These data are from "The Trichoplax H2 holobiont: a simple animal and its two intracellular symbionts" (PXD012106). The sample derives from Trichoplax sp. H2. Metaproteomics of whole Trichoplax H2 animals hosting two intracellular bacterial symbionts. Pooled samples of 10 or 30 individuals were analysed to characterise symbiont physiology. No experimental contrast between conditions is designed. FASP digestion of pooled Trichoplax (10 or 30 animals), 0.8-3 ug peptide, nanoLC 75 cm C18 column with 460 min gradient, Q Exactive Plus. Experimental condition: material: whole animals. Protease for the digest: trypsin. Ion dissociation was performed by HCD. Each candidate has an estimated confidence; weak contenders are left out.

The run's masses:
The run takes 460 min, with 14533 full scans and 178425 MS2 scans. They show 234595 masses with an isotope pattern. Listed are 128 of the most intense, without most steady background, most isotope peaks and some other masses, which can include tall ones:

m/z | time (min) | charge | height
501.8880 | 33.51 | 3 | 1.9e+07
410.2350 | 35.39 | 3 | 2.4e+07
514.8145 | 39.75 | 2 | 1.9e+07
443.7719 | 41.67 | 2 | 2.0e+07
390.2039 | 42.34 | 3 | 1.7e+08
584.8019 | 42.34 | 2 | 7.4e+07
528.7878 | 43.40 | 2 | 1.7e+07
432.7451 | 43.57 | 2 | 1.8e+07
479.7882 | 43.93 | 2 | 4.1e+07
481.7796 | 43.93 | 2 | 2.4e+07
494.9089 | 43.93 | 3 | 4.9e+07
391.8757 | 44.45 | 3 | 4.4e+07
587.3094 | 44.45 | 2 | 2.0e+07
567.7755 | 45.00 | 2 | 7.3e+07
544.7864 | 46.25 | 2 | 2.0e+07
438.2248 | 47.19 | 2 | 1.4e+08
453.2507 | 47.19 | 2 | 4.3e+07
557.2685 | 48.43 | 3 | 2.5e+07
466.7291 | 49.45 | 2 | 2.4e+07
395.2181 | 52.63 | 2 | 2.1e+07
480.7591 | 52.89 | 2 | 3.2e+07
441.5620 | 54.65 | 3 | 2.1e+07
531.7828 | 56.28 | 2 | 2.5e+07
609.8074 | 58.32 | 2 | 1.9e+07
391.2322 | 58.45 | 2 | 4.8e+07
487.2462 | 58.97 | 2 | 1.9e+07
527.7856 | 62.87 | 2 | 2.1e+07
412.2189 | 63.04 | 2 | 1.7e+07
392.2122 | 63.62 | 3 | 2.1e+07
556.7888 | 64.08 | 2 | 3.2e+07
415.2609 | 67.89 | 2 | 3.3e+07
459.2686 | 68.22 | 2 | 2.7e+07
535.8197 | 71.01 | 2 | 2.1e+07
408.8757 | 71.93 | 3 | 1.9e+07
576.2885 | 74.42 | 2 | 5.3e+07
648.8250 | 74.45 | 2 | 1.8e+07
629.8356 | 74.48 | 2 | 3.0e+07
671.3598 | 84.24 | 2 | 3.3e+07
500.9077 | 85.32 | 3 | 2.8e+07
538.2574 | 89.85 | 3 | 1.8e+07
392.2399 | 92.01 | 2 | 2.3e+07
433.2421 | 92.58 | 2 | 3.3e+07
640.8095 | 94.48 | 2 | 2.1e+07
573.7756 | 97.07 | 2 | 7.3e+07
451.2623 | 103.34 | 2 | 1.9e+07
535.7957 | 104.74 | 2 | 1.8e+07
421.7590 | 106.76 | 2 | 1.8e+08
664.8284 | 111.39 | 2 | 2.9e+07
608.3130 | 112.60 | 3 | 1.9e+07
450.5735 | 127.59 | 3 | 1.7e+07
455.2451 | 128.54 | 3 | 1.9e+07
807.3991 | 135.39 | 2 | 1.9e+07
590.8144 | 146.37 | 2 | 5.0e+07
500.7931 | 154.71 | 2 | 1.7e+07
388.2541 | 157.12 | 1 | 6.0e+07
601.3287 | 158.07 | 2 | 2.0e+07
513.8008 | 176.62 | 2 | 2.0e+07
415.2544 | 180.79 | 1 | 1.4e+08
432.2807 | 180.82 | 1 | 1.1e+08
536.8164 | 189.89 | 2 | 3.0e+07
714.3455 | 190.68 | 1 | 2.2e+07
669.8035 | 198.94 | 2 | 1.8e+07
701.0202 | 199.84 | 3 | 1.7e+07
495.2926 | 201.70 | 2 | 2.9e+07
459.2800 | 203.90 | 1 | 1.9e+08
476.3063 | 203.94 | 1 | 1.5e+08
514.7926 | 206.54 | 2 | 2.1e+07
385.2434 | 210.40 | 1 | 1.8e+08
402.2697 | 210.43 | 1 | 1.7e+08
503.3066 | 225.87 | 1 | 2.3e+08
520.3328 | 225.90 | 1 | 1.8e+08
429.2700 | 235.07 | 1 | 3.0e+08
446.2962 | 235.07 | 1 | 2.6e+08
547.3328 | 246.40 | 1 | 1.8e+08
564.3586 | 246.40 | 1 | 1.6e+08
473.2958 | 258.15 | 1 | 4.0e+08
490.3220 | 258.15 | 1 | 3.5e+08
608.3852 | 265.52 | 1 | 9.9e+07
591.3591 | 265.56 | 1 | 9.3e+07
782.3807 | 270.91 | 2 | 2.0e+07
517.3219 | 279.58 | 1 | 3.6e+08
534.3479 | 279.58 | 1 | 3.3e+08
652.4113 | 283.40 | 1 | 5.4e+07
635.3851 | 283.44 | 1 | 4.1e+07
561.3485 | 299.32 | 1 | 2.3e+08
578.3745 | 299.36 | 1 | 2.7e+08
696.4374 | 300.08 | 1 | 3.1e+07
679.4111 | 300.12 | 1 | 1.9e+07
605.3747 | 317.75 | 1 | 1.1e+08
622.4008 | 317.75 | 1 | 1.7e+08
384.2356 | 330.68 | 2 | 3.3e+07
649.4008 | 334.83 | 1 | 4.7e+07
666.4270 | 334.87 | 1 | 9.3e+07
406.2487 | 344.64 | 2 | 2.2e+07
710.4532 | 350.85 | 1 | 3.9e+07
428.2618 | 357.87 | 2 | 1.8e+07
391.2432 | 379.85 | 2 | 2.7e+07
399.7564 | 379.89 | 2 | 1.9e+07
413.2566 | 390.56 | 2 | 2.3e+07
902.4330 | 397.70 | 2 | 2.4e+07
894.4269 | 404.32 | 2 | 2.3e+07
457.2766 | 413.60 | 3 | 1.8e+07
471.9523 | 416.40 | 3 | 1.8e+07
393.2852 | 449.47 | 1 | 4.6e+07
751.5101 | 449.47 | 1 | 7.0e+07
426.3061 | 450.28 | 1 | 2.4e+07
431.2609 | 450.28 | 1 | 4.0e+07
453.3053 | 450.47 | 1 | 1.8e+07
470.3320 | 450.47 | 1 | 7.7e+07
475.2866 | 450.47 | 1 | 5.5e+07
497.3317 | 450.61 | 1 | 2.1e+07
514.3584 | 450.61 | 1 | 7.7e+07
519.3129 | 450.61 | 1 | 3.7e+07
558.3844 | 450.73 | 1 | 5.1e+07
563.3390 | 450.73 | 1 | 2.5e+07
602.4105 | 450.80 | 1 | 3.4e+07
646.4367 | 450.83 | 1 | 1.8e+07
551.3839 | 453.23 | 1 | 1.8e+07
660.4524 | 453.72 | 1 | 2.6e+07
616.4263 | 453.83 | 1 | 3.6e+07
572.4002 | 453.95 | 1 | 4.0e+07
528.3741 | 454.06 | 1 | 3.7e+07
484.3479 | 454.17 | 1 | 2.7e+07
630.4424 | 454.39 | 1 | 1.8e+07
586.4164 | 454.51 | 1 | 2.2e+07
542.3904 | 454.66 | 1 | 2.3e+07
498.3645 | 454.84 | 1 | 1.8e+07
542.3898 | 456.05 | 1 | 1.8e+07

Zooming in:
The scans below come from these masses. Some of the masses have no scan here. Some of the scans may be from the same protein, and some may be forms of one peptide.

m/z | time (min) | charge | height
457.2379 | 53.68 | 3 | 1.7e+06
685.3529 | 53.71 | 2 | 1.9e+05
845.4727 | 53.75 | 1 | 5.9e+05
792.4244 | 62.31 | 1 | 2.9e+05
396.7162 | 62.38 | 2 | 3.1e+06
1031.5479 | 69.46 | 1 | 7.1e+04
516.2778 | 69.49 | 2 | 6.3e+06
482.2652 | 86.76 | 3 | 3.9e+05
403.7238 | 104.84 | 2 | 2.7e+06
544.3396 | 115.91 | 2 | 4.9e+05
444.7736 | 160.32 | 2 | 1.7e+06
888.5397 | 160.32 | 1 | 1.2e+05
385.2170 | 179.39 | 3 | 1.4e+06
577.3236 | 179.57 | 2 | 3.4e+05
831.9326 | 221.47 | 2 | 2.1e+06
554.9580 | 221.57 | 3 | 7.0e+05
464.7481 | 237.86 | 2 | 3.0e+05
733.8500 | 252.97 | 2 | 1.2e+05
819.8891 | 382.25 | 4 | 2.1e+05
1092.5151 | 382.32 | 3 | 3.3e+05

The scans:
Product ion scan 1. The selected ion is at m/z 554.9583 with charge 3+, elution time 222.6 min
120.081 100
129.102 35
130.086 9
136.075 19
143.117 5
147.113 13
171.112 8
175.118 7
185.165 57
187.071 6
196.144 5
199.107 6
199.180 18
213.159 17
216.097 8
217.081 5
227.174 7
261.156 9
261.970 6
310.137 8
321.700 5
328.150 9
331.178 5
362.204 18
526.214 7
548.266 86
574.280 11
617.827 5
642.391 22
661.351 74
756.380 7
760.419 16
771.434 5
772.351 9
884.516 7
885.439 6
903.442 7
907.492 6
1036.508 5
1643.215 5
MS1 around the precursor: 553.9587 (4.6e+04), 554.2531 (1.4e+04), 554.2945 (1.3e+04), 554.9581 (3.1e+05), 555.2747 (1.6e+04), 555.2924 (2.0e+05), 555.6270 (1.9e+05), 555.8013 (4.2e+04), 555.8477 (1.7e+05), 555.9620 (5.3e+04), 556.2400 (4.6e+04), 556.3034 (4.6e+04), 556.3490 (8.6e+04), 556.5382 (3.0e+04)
Potential peptides:
1) VISEPTEFVLGETNK [0.99]
Peak annotations:
147.113 → y1
261.156 → y2
362.204 → y3
548.266 → y5
661.351 → y6
331.178 → y6++
760.419 → y7
907.492 → y8
617.827 → y11++
213.159 → b2
756.380 → b7
903.442 → b8
129.102 → y1-H2O
130.086 → y1-NH3
885.439 → b8-H2O
185.165 → a2
143.117 → internal-LG-CO
171.112 → internal-LG
187.071 → internal-GE
199.107 → internal-PT
216.097 → internal-TN
217.081 → internal-SE
310.137 → internal-EPT-H2O
328.150 → internal-EPT
120.081 → Imm-F

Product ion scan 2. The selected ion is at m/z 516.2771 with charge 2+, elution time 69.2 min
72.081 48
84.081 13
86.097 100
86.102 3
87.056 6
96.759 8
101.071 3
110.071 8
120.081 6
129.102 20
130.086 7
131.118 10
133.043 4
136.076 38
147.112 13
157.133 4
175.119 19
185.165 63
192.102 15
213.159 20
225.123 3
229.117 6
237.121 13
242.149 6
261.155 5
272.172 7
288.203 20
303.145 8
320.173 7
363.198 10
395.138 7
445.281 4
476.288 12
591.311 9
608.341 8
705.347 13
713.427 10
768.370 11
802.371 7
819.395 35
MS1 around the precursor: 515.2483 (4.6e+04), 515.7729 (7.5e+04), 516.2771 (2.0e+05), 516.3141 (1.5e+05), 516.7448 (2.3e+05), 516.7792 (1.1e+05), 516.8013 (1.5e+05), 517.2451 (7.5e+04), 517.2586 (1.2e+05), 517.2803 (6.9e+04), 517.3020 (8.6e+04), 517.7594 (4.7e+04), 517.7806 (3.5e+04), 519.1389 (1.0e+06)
Potential peptides:
1) VLNNDLSTR [0.99]
Peak annotations:
175.119 → y1
363.198 → y3
591.311 → y5
705.347 → y6
819.395 → y7
213.159 → b2
802.371 → y7-NH3
185.165 → a2
229.117 → internal-DL
72.081 → Imm-V
86.097 → Imm-L/I
87.056 → Imm-N

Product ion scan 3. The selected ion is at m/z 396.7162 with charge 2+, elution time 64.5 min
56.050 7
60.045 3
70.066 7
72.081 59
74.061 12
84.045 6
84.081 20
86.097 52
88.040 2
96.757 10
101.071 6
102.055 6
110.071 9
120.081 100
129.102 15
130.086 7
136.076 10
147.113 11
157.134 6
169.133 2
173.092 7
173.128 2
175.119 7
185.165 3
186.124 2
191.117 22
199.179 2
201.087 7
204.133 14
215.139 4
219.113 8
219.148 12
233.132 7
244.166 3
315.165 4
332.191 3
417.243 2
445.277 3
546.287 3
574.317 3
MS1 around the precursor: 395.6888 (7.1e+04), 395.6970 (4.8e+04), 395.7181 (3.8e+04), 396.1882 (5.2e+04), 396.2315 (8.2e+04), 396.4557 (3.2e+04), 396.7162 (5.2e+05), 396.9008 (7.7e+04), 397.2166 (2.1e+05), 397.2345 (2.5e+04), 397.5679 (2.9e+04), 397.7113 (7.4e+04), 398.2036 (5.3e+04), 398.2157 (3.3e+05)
Potential peptides:
1) FAELQGK [0.99]
Peak annotations:
147.113 → y1
204.133 → y2
332.191 → y3
445.277 → y4
574.317 → y5
219.113 → b2
129.102 → y1-H2O
130.086 → y1-NH3
186.124 → y2-H2O
315.165 → y3-NH3
191.117 → a2
173.092 → internal-AE-CO
201.087 → internal-AE
84.045 → Imm-E-H2O
84.081 → Imm-K-NH3
86.097 → Imm-L/I
101.071 → Imm-Q
102.055 → Imm-E
120.081 → Imm-F

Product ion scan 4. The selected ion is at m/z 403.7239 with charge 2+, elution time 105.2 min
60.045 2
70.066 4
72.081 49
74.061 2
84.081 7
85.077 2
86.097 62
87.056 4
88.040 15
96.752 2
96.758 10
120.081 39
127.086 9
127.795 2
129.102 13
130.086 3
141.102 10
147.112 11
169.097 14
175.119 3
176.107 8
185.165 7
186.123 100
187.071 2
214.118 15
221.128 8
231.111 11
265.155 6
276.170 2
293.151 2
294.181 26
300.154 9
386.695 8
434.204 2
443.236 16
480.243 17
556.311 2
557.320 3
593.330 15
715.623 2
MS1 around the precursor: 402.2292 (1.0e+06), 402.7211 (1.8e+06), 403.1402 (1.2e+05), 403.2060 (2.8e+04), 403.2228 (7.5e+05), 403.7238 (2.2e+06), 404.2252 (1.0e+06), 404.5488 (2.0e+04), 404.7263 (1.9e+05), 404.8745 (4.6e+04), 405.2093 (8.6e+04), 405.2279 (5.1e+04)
Potential peptides:
1) NVIGEFK [0.55]
Peak annotations:
147.112 → y1
294.181 → y2
480.243 → y4
593.330 → y5
214.118 → b2
129.102 → y1-H2O
130.086 → y1-NH3
276.170 → y2-H2O
87.056 → a1
186.123 → a2
187.071 → internal-GE
300.154 → internal-IGE
72.081 → Imm-V
84.081 → Imm-K-NH3
86.097 → Imm-L/I
120.081 → Imm-F

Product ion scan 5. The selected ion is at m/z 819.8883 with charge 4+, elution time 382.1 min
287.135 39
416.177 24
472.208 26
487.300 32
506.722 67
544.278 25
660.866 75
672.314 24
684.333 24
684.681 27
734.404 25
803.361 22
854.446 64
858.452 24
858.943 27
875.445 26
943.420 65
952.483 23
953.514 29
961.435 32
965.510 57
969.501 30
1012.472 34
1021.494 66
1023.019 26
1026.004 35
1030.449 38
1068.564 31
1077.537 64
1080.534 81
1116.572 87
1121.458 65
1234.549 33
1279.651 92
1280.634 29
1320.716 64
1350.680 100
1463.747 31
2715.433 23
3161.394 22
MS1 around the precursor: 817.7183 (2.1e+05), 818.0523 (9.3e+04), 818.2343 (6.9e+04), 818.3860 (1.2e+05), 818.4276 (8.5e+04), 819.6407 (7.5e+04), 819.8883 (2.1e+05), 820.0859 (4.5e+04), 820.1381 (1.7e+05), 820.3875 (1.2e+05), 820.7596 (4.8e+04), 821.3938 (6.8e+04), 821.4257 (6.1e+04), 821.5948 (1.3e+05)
Potential peptides:
1) VPAFEGSDGTC(+57.02)IYETNAIAYYVSNAQLHGK isolated at M+1 [0.90]
Peak annotations:
854.446 → y8
953.514 → y9
1116.572 → y10
1279.651 → y11
1350.680 → y12
1463.747 → y13
875.445 → y16++
1021.494 → y18++
544.278 → b5
803.361 → b8
961.435 → b10
1121.458 → b11
1234.549 → b12
943.420 → b10-H2O
287.135 → internal-TNA
416.177 → internal-ETNA

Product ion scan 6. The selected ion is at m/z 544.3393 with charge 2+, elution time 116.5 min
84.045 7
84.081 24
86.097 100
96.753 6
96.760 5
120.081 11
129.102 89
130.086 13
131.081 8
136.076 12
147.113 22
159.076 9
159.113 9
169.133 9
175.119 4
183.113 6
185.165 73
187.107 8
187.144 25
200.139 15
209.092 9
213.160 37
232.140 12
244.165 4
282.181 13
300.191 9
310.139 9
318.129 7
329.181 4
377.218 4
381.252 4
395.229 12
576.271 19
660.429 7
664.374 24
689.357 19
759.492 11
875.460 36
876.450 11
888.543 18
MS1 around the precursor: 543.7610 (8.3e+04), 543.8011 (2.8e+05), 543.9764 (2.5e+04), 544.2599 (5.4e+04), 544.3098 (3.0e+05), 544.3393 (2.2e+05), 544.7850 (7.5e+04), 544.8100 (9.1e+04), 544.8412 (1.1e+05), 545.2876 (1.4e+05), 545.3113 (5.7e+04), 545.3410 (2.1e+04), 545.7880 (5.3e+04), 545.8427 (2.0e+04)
Potential peptides:
1) AKEVISSILK [0.90]
Peak annotations:
147.113 → y1
660.429 → y6
759.492 → y7
888.543 → y8
200.139 → b2
329.181 → b3
129.102 → y1-H2O
130.086 → y1-NH3
183.113 → b2-NH3
282.181 → internal-VIS-H2O
300.191 → internal-VIS
84.045 → Imm-E-H2O
84.081 → Imm-K-NH3
86.097 → Imm-L/I

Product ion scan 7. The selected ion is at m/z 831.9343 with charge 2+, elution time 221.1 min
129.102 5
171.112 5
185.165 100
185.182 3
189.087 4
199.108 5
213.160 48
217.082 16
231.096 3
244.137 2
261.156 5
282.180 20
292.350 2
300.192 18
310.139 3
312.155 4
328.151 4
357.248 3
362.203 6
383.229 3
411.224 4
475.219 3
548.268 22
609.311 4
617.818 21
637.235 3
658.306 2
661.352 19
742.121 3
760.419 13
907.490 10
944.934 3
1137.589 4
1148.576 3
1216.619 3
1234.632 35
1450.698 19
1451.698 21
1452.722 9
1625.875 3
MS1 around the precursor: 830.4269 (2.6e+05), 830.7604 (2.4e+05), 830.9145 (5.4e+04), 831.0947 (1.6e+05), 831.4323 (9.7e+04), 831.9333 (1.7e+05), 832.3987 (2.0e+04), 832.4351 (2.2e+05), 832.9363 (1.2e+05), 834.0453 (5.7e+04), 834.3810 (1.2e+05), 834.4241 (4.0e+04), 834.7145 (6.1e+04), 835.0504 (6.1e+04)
Same neutral mass as scan 1, at another charge, but 2 min earlier. Recurring here: scan 1's b2, y2, y3, y5, y6, y7, y8 and y11++.
Potential peptides:
1) VISEPTEFVLGETNK [0.99]
Peak annotations:
261.156 → y2
362.203 → y3
548.268 → y5
661.352 → y6
760.419 → y7
907.490 → y8
1137.589 → y10
1234.632 → y11
617.818 → y11++
1450.698 → y13
213.160 → b2
300.192 → b3
129.102 → y1-H2O
1216.619 → y11-H2O
609.311 → y11-NH3++
282.180 → b3-H2O
411.224 → b4-H2O
185.165 → a2
171.112 → internal-LG
189.087 → internal-SE-CO
199.108 → internal-PT
217.082 → internal-SE
231.096 → internal-TE
310.139 → internal-EPT-H2O
328.151 → internal-EPT
475.219 → internal-PTEF
1451.698 → y13 isotope

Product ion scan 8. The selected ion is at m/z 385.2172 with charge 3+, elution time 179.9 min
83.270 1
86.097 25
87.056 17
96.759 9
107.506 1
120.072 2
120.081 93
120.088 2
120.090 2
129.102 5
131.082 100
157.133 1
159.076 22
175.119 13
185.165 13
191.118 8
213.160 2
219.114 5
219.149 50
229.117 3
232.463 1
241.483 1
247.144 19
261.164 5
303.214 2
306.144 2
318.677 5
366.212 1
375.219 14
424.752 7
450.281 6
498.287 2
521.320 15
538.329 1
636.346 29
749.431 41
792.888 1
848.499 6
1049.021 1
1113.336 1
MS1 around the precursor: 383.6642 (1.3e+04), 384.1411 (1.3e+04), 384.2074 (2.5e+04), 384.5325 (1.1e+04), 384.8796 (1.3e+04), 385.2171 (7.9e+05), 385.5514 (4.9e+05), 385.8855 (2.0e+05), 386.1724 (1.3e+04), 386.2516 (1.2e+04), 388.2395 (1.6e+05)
Potential peptides:
1) SAFVLDAFKR [0.99]
Peak annotations:
175.119 → y1
303.214 → y2
450.281 → y3
521.320 → y4
261.164 → y4++
636.346 → y5
318.677 → y5++
749.431 → y6
375.219 → y6++
848.499 → y7
424.752 → y7++
498.287 → y8++
159.076 → b2
306.144 → b3
366.212 → y6-H2O++
131.082 → a2
185.165 → internal-VL-CO
191.118 → internal-AF-CO
213.160 → internal-VL
219.114 → internal-AF
219.149 → internal-FV-CO
229.117 → internal-LD
247.144 → internal-FV
86.097 → Imm-L/I
120.081 → Imm-F

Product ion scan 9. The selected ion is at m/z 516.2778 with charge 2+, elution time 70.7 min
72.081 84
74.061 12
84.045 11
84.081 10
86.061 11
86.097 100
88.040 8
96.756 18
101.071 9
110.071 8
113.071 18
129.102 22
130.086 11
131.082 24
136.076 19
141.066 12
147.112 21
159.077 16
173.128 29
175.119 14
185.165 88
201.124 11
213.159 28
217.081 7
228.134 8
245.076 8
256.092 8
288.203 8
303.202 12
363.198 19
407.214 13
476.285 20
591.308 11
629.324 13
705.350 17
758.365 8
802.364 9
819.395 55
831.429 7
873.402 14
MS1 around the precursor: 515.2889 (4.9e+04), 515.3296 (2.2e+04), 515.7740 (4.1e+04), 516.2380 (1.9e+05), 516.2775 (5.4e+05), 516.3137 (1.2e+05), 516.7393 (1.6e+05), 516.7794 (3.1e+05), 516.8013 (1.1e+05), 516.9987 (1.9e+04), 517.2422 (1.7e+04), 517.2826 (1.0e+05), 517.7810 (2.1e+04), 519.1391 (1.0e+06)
Same precursor as scan 2, but 2 min later. Shared peaks include scan 2's b2, y1, y3, y5, y6 and y7.
Potential peptides:
1) VLNNDLSTR [0.99]
Peak annotations:
175.119 → y1
363.198 → y3
476.285 → y4
591.308 → y5
705.350 → y6
819.395 → y7
213.159 → b2
802.364 → y7-NH3
185.165 → a2
173.128 → internal-LS-CO
201.124 → internal-LS
228.134 → internal-LN
72.081 → Imm-V
74.061 → Imm-T
86.097 → Imm-L/I
88.040 → Imm-D

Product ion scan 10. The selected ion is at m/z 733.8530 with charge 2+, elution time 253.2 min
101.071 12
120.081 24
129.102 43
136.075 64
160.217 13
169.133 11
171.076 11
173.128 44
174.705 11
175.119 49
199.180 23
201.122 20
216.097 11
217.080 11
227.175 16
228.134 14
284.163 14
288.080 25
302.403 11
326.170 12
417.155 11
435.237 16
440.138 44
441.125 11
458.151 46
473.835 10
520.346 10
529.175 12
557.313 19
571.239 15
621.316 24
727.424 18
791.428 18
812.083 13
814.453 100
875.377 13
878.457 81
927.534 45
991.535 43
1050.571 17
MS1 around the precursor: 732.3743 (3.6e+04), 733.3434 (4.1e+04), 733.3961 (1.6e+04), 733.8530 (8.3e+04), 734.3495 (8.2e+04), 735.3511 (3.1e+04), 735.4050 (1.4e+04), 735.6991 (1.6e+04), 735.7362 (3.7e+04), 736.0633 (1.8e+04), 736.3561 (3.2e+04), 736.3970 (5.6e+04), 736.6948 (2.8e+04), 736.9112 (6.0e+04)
Potential peptides:
1) DGDSTISGIWIM(+15.99)R [0.99]
Peak annotations:
175.119 → y1
435.237 → y3
621.316 → y4
791.428 → y6
878.457 → y7
991.535 → y8
288.080 → b3
727.424 → y6-CH4SO
814.453 → y7-CH4SO
927.534 → y8-CH4SO
458.151 → b5-H2O
571.239 → b6-H2O

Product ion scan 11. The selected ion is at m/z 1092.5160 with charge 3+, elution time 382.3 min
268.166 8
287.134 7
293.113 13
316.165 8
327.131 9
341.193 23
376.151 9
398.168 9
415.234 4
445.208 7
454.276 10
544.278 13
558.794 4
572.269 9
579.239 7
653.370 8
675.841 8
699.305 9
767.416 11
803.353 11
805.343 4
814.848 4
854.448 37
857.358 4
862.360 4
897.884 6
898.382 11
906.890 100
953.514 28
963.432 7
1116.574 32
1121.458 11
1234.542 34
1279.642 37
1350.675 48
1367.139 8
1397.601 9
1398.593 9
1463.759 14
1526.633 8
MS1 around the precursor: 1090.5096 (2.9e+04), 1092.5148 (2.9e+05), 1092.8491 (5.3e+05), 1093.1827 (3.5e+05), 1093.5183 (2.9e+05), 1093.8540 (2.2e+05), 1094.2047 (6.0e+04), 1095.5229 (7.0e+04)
Potential peptides:
1) VPAFEGSDGTC(+57.02)IYETNAIAYYVSNAQLHGK [0.98]
Peak annotations:
341.193 → y3
454.276 → y4
653.370 → y6
767.416 → y7
854.448 → y8
953.514 → y9
1116.574 → y10
558.794 → y10++
1279.642 → y11
1350.675 → y12
675.841 → y12++
1463.759 → y13
268.166 → b3
415.234 → b4
544.278 → b5
803.353 → b8
1121.458 → b11
1234.542 → b12
1397.601 → b13
1526.633 → b14
287.134 → internal-TNA
293.113 → internal-YE
316.165 → internal-PAF
327.131 → internal-YY
398.168 → internal-AYY
445.208 → internal-PAFE
1398.593 → b13 isotope

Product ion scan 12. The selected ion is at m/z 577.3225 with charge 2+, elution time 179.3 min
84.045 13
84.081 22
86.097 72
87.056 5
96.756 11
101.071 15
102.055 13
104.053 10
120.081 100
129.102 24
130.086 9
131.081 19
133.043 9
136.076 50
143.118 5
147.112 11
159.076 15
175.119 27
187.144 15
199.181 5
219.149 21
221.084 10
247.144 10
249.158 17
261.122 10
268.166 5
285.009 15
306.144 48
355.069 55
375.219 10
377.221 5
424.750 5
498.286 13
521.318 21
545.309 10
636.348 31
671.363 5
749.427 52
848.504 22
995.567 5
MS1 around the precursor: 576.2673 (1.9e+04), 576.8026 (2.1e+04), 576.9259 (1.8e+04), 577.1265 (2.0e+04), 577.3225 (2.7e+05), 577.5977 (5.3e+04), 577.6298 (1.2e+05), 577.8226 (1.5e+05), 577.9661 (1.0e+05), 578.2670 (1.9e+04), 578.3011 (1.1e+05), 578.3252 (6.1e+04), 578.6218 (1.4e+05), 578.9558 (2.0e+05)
Same neutral mass as scan 8, at another charge. Recurring here: that scan's y1, y4, y5, y6, y6++, y7, y7++ and y8++.
Potential peptides:
1) SAFVLDAFKR [0.99]
Peak annotations:
175.119 → y1
521.318 → y4
636.348 → y5
749.427 → y6
375.219 → y6++
848.504 → y7
424.750 → y7++
995.567 → y8
498.286 → y8++
159.076 → b2
306.144 → b3
131.081 → a2
219.149 → internal-FV-CO
247.144 → internal-FV
84.081 → Imm-K-NH3
86.097 → Imm-L/I
120.081 → Imm-F

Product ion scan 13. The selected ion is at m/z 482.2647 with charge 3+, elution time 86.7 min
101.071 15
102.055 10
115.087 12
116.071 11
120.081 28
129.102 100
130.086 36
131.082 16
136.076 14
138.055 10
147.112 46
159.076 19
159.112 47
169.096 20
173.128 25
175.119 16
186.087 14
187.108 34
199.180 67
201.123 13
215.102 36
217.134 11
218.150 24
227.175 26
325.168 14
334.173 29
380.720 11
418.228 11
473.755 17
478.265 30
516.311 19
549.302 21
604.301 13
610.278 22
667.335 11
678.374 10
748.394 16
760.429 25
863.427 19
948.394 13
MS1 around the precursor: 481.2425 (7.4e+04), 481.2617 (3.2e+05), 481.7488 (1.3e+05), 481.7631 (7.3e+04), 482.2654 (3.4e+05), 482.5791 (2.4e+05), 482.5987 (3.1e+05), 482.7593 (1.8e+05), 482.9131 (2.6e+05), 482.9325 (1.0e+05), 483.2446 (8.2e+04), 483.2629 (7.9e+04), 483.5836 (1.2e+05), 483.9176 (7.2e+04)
Potential peptides:
1) ESKKPDPFANLAK [0.90]
Peak annotations:
147.112 → y1
218.150 → y2
516.311 → y5
760.429 → y7
380.720 → y7++
129.102 → y1-H2O
130.086 → y1-NH3
201.123 → y2-NH3
667.335 → b6-H2O
334.173 → b6-H2O++
102.055 → a1
120.081 → Imm-F

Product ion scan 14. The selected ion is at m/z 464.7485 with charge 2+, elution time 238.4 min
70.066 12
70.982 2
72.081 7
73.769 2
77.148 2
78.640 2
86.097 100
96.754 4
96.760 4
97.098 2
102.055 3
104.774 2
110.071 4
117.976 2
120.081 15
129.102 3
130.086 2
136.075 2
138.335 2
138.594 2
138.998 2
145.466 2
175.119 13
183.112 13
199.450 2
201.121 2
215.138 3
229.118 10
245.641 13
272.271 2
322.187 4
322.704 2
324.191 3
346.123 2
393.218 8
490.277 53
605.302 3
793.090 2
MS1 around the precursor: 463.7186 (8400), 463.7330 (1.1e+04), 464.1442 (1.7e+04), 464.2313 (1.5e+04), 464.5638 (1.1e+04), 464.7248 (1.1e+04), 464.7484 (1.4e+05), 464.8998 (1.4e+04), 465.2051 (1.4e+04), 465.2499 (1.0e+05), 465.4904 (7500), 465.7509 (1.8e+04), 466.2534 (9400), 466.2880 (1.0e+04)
Potential peptides:
1) (-17.03)-QVLDPAFR [0.98]
Peak annotations:
175.119 → y1
322.187 → y2
490.277 → y4
245.641 → y4++
605.302 → y5
324.191 → b3
183.112 → a2
201.121 → internal-LD-CO
229.118 → internal-LD
70.066 → Imm-P
72.081 → Imm-V
86.097 → Imm-L/I
120.081 → Imm-F

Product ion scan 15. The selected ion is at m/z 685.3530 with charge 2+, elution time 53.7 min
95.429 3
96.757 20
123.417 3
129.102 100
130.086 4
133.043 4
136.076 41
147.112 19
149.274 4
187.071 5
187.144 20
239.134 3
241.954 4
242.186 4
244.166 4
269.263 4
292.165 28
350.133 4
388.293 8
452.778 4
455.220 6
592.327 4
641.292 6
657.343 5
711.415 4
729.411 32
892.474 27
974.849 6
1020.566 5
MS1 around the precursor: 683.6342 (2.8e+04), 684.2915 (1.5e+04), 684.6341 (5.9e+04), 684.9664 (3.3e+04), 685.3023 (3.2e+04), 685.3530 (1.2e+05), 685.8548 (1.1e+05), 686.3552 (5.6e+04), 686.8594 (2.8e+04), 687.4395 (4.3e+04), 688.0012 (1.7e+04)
Potential peptides:
1) GEYKYPEDLKK [0.99]
Peak annotations:
147.112 → y1
388.293 → y3
729.411 → y6
892.474 → y7
1020.566 → y8
592.327 → y9++
187.071 → b2
350.133 → b3
641.292 → b5
129.102 → y1-H2O
130.086 → y1-NH3
242.186 → internal-LK
292.165 → internal-YK
136.076 → Imm-Y

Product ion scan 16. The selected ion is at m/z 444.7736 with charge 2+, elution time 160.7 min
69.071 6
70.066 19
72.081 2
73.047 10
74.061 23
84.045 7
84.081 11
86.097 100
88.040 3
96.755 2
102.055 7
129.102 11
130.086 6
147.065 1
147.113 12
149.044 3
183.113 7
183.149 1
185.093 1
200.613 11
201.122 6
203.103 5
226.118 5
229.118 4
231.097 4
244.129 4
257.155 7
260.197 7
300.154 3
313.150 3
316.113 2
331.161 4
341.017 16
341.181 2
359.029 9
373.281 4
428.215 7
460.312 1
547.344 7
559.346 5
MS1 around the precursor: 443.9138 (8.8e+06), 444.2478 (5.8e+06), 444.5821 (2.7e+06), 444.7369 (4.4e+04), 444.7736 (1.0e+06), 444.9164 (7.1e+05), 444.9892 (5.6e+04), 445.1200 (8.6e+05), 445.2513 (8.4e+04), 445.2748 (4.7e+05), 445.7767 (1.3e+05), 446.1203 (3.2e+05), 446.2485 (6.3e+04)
Potential peptides:
1) EVISSILK [0.99]
Peak annotations:
147.113 → y1
260.197 → y2
373.281 → y3
460.312 → y4
547.344 → y5
229.118 → b2
129.102 → y1-H2O
130.086 → y1-NH3
102.055 → a1
201.122 → a2
72.081 → Imm-V
84.045 → Imm-E-H2O
84.081 → Imm-K-NH3
86.097 → Imm-L/I

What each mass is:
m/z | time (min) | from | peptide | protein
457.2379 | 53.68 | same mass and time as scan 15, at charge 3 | GEYKYPEDLKK | Elongation factor 1-gamma (B3RJK0)
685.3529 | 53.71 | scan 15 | GEYKYPEDLKK | Elongation factor 1-gamma (B3RJK0)
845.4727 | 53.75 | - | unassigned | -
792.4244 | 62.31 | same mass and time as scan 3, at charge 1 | FAELQGK | Elongation factor 1-gamma (B3RJK0)
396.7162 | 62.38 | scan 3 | FAELQGK | Elongation factor 1-gamma (B3RJK0)
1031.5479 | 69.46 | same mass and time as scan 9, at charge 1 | VLNNDLSTR | Elongation factor 1-gamma (B3RJK0)
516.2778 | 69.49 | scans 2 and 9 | VLNNDLSTR | Elongation factor 1-gamma (B3RJK0)
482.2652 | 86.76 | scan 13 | ESKKPDPFANLAK | Elongation factor 1-gamma (B3RJK0)
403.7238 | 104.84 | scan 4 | NVIGEFK (uncertain) | Elongation factor 1-gamma (B3RJK0), if the peptide is right
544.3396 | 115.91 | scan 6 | AKEVISSILK | Elongation factor 1-gamma (B3RJK0)
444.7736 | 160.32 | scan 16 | EVISSILK | Elongation factor 1-gamma (B3RJK0)
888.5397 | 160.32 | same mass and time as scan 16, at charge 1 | EVISSILK | Elongation factor 1-gamma (B3RJK0)
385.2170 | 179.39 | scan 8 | SAFVLDAFKR | Elongation factor 1-gamma (B3RJK0)
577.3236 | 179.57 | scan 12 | SAFVLDAFKR | Elongation factor 1-gamma (B3RJK0)
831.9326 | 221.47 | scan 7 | VISEPTEFVLGETNK | Elongation factor 1-gamma (B3RJK0)
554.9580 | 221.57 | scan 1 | VISEPTEFVLGETNK | Elongation factor 1-gamma (B3RJK0)
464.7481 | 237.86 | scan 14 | (-17.03)-QVLDPAFR | Elongation factor 1-gamma (B3RJK0)
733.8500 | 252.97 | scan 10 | DGDSTISGIWIM(+15.99)R | Elongation factor 1-gamma (B3RJK0)
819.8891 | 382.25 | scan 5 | VPAFEGSDGTC(+57.02)IYETNAIAYYVSNAQLHGK isolated at M+1 | Elongation factor 1-gamma (B3RJK0)
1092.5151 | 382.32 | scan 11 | VPAFEGSDGTC(+57.02)IYETNAIAYYVSNAQLHGK | Elongation factor 1-gamma (B3RJK0)

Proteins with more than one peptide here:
- Scans 1, 2, 3, 5, 6, 7, 8, 9, 10, 11, 12, 13, 14, 15 and 16: 11 peptides of Elongation factor 1-gamma (TRIADDRAFT_63207, B3RJK0, Trichoplax adhaerens). These scans cover residues 31-45, 58-87, 146-164, 189-196, 236-242, 284-306, 335-345 and 377-389 of its 446 residues. Scan 4 may belong here too.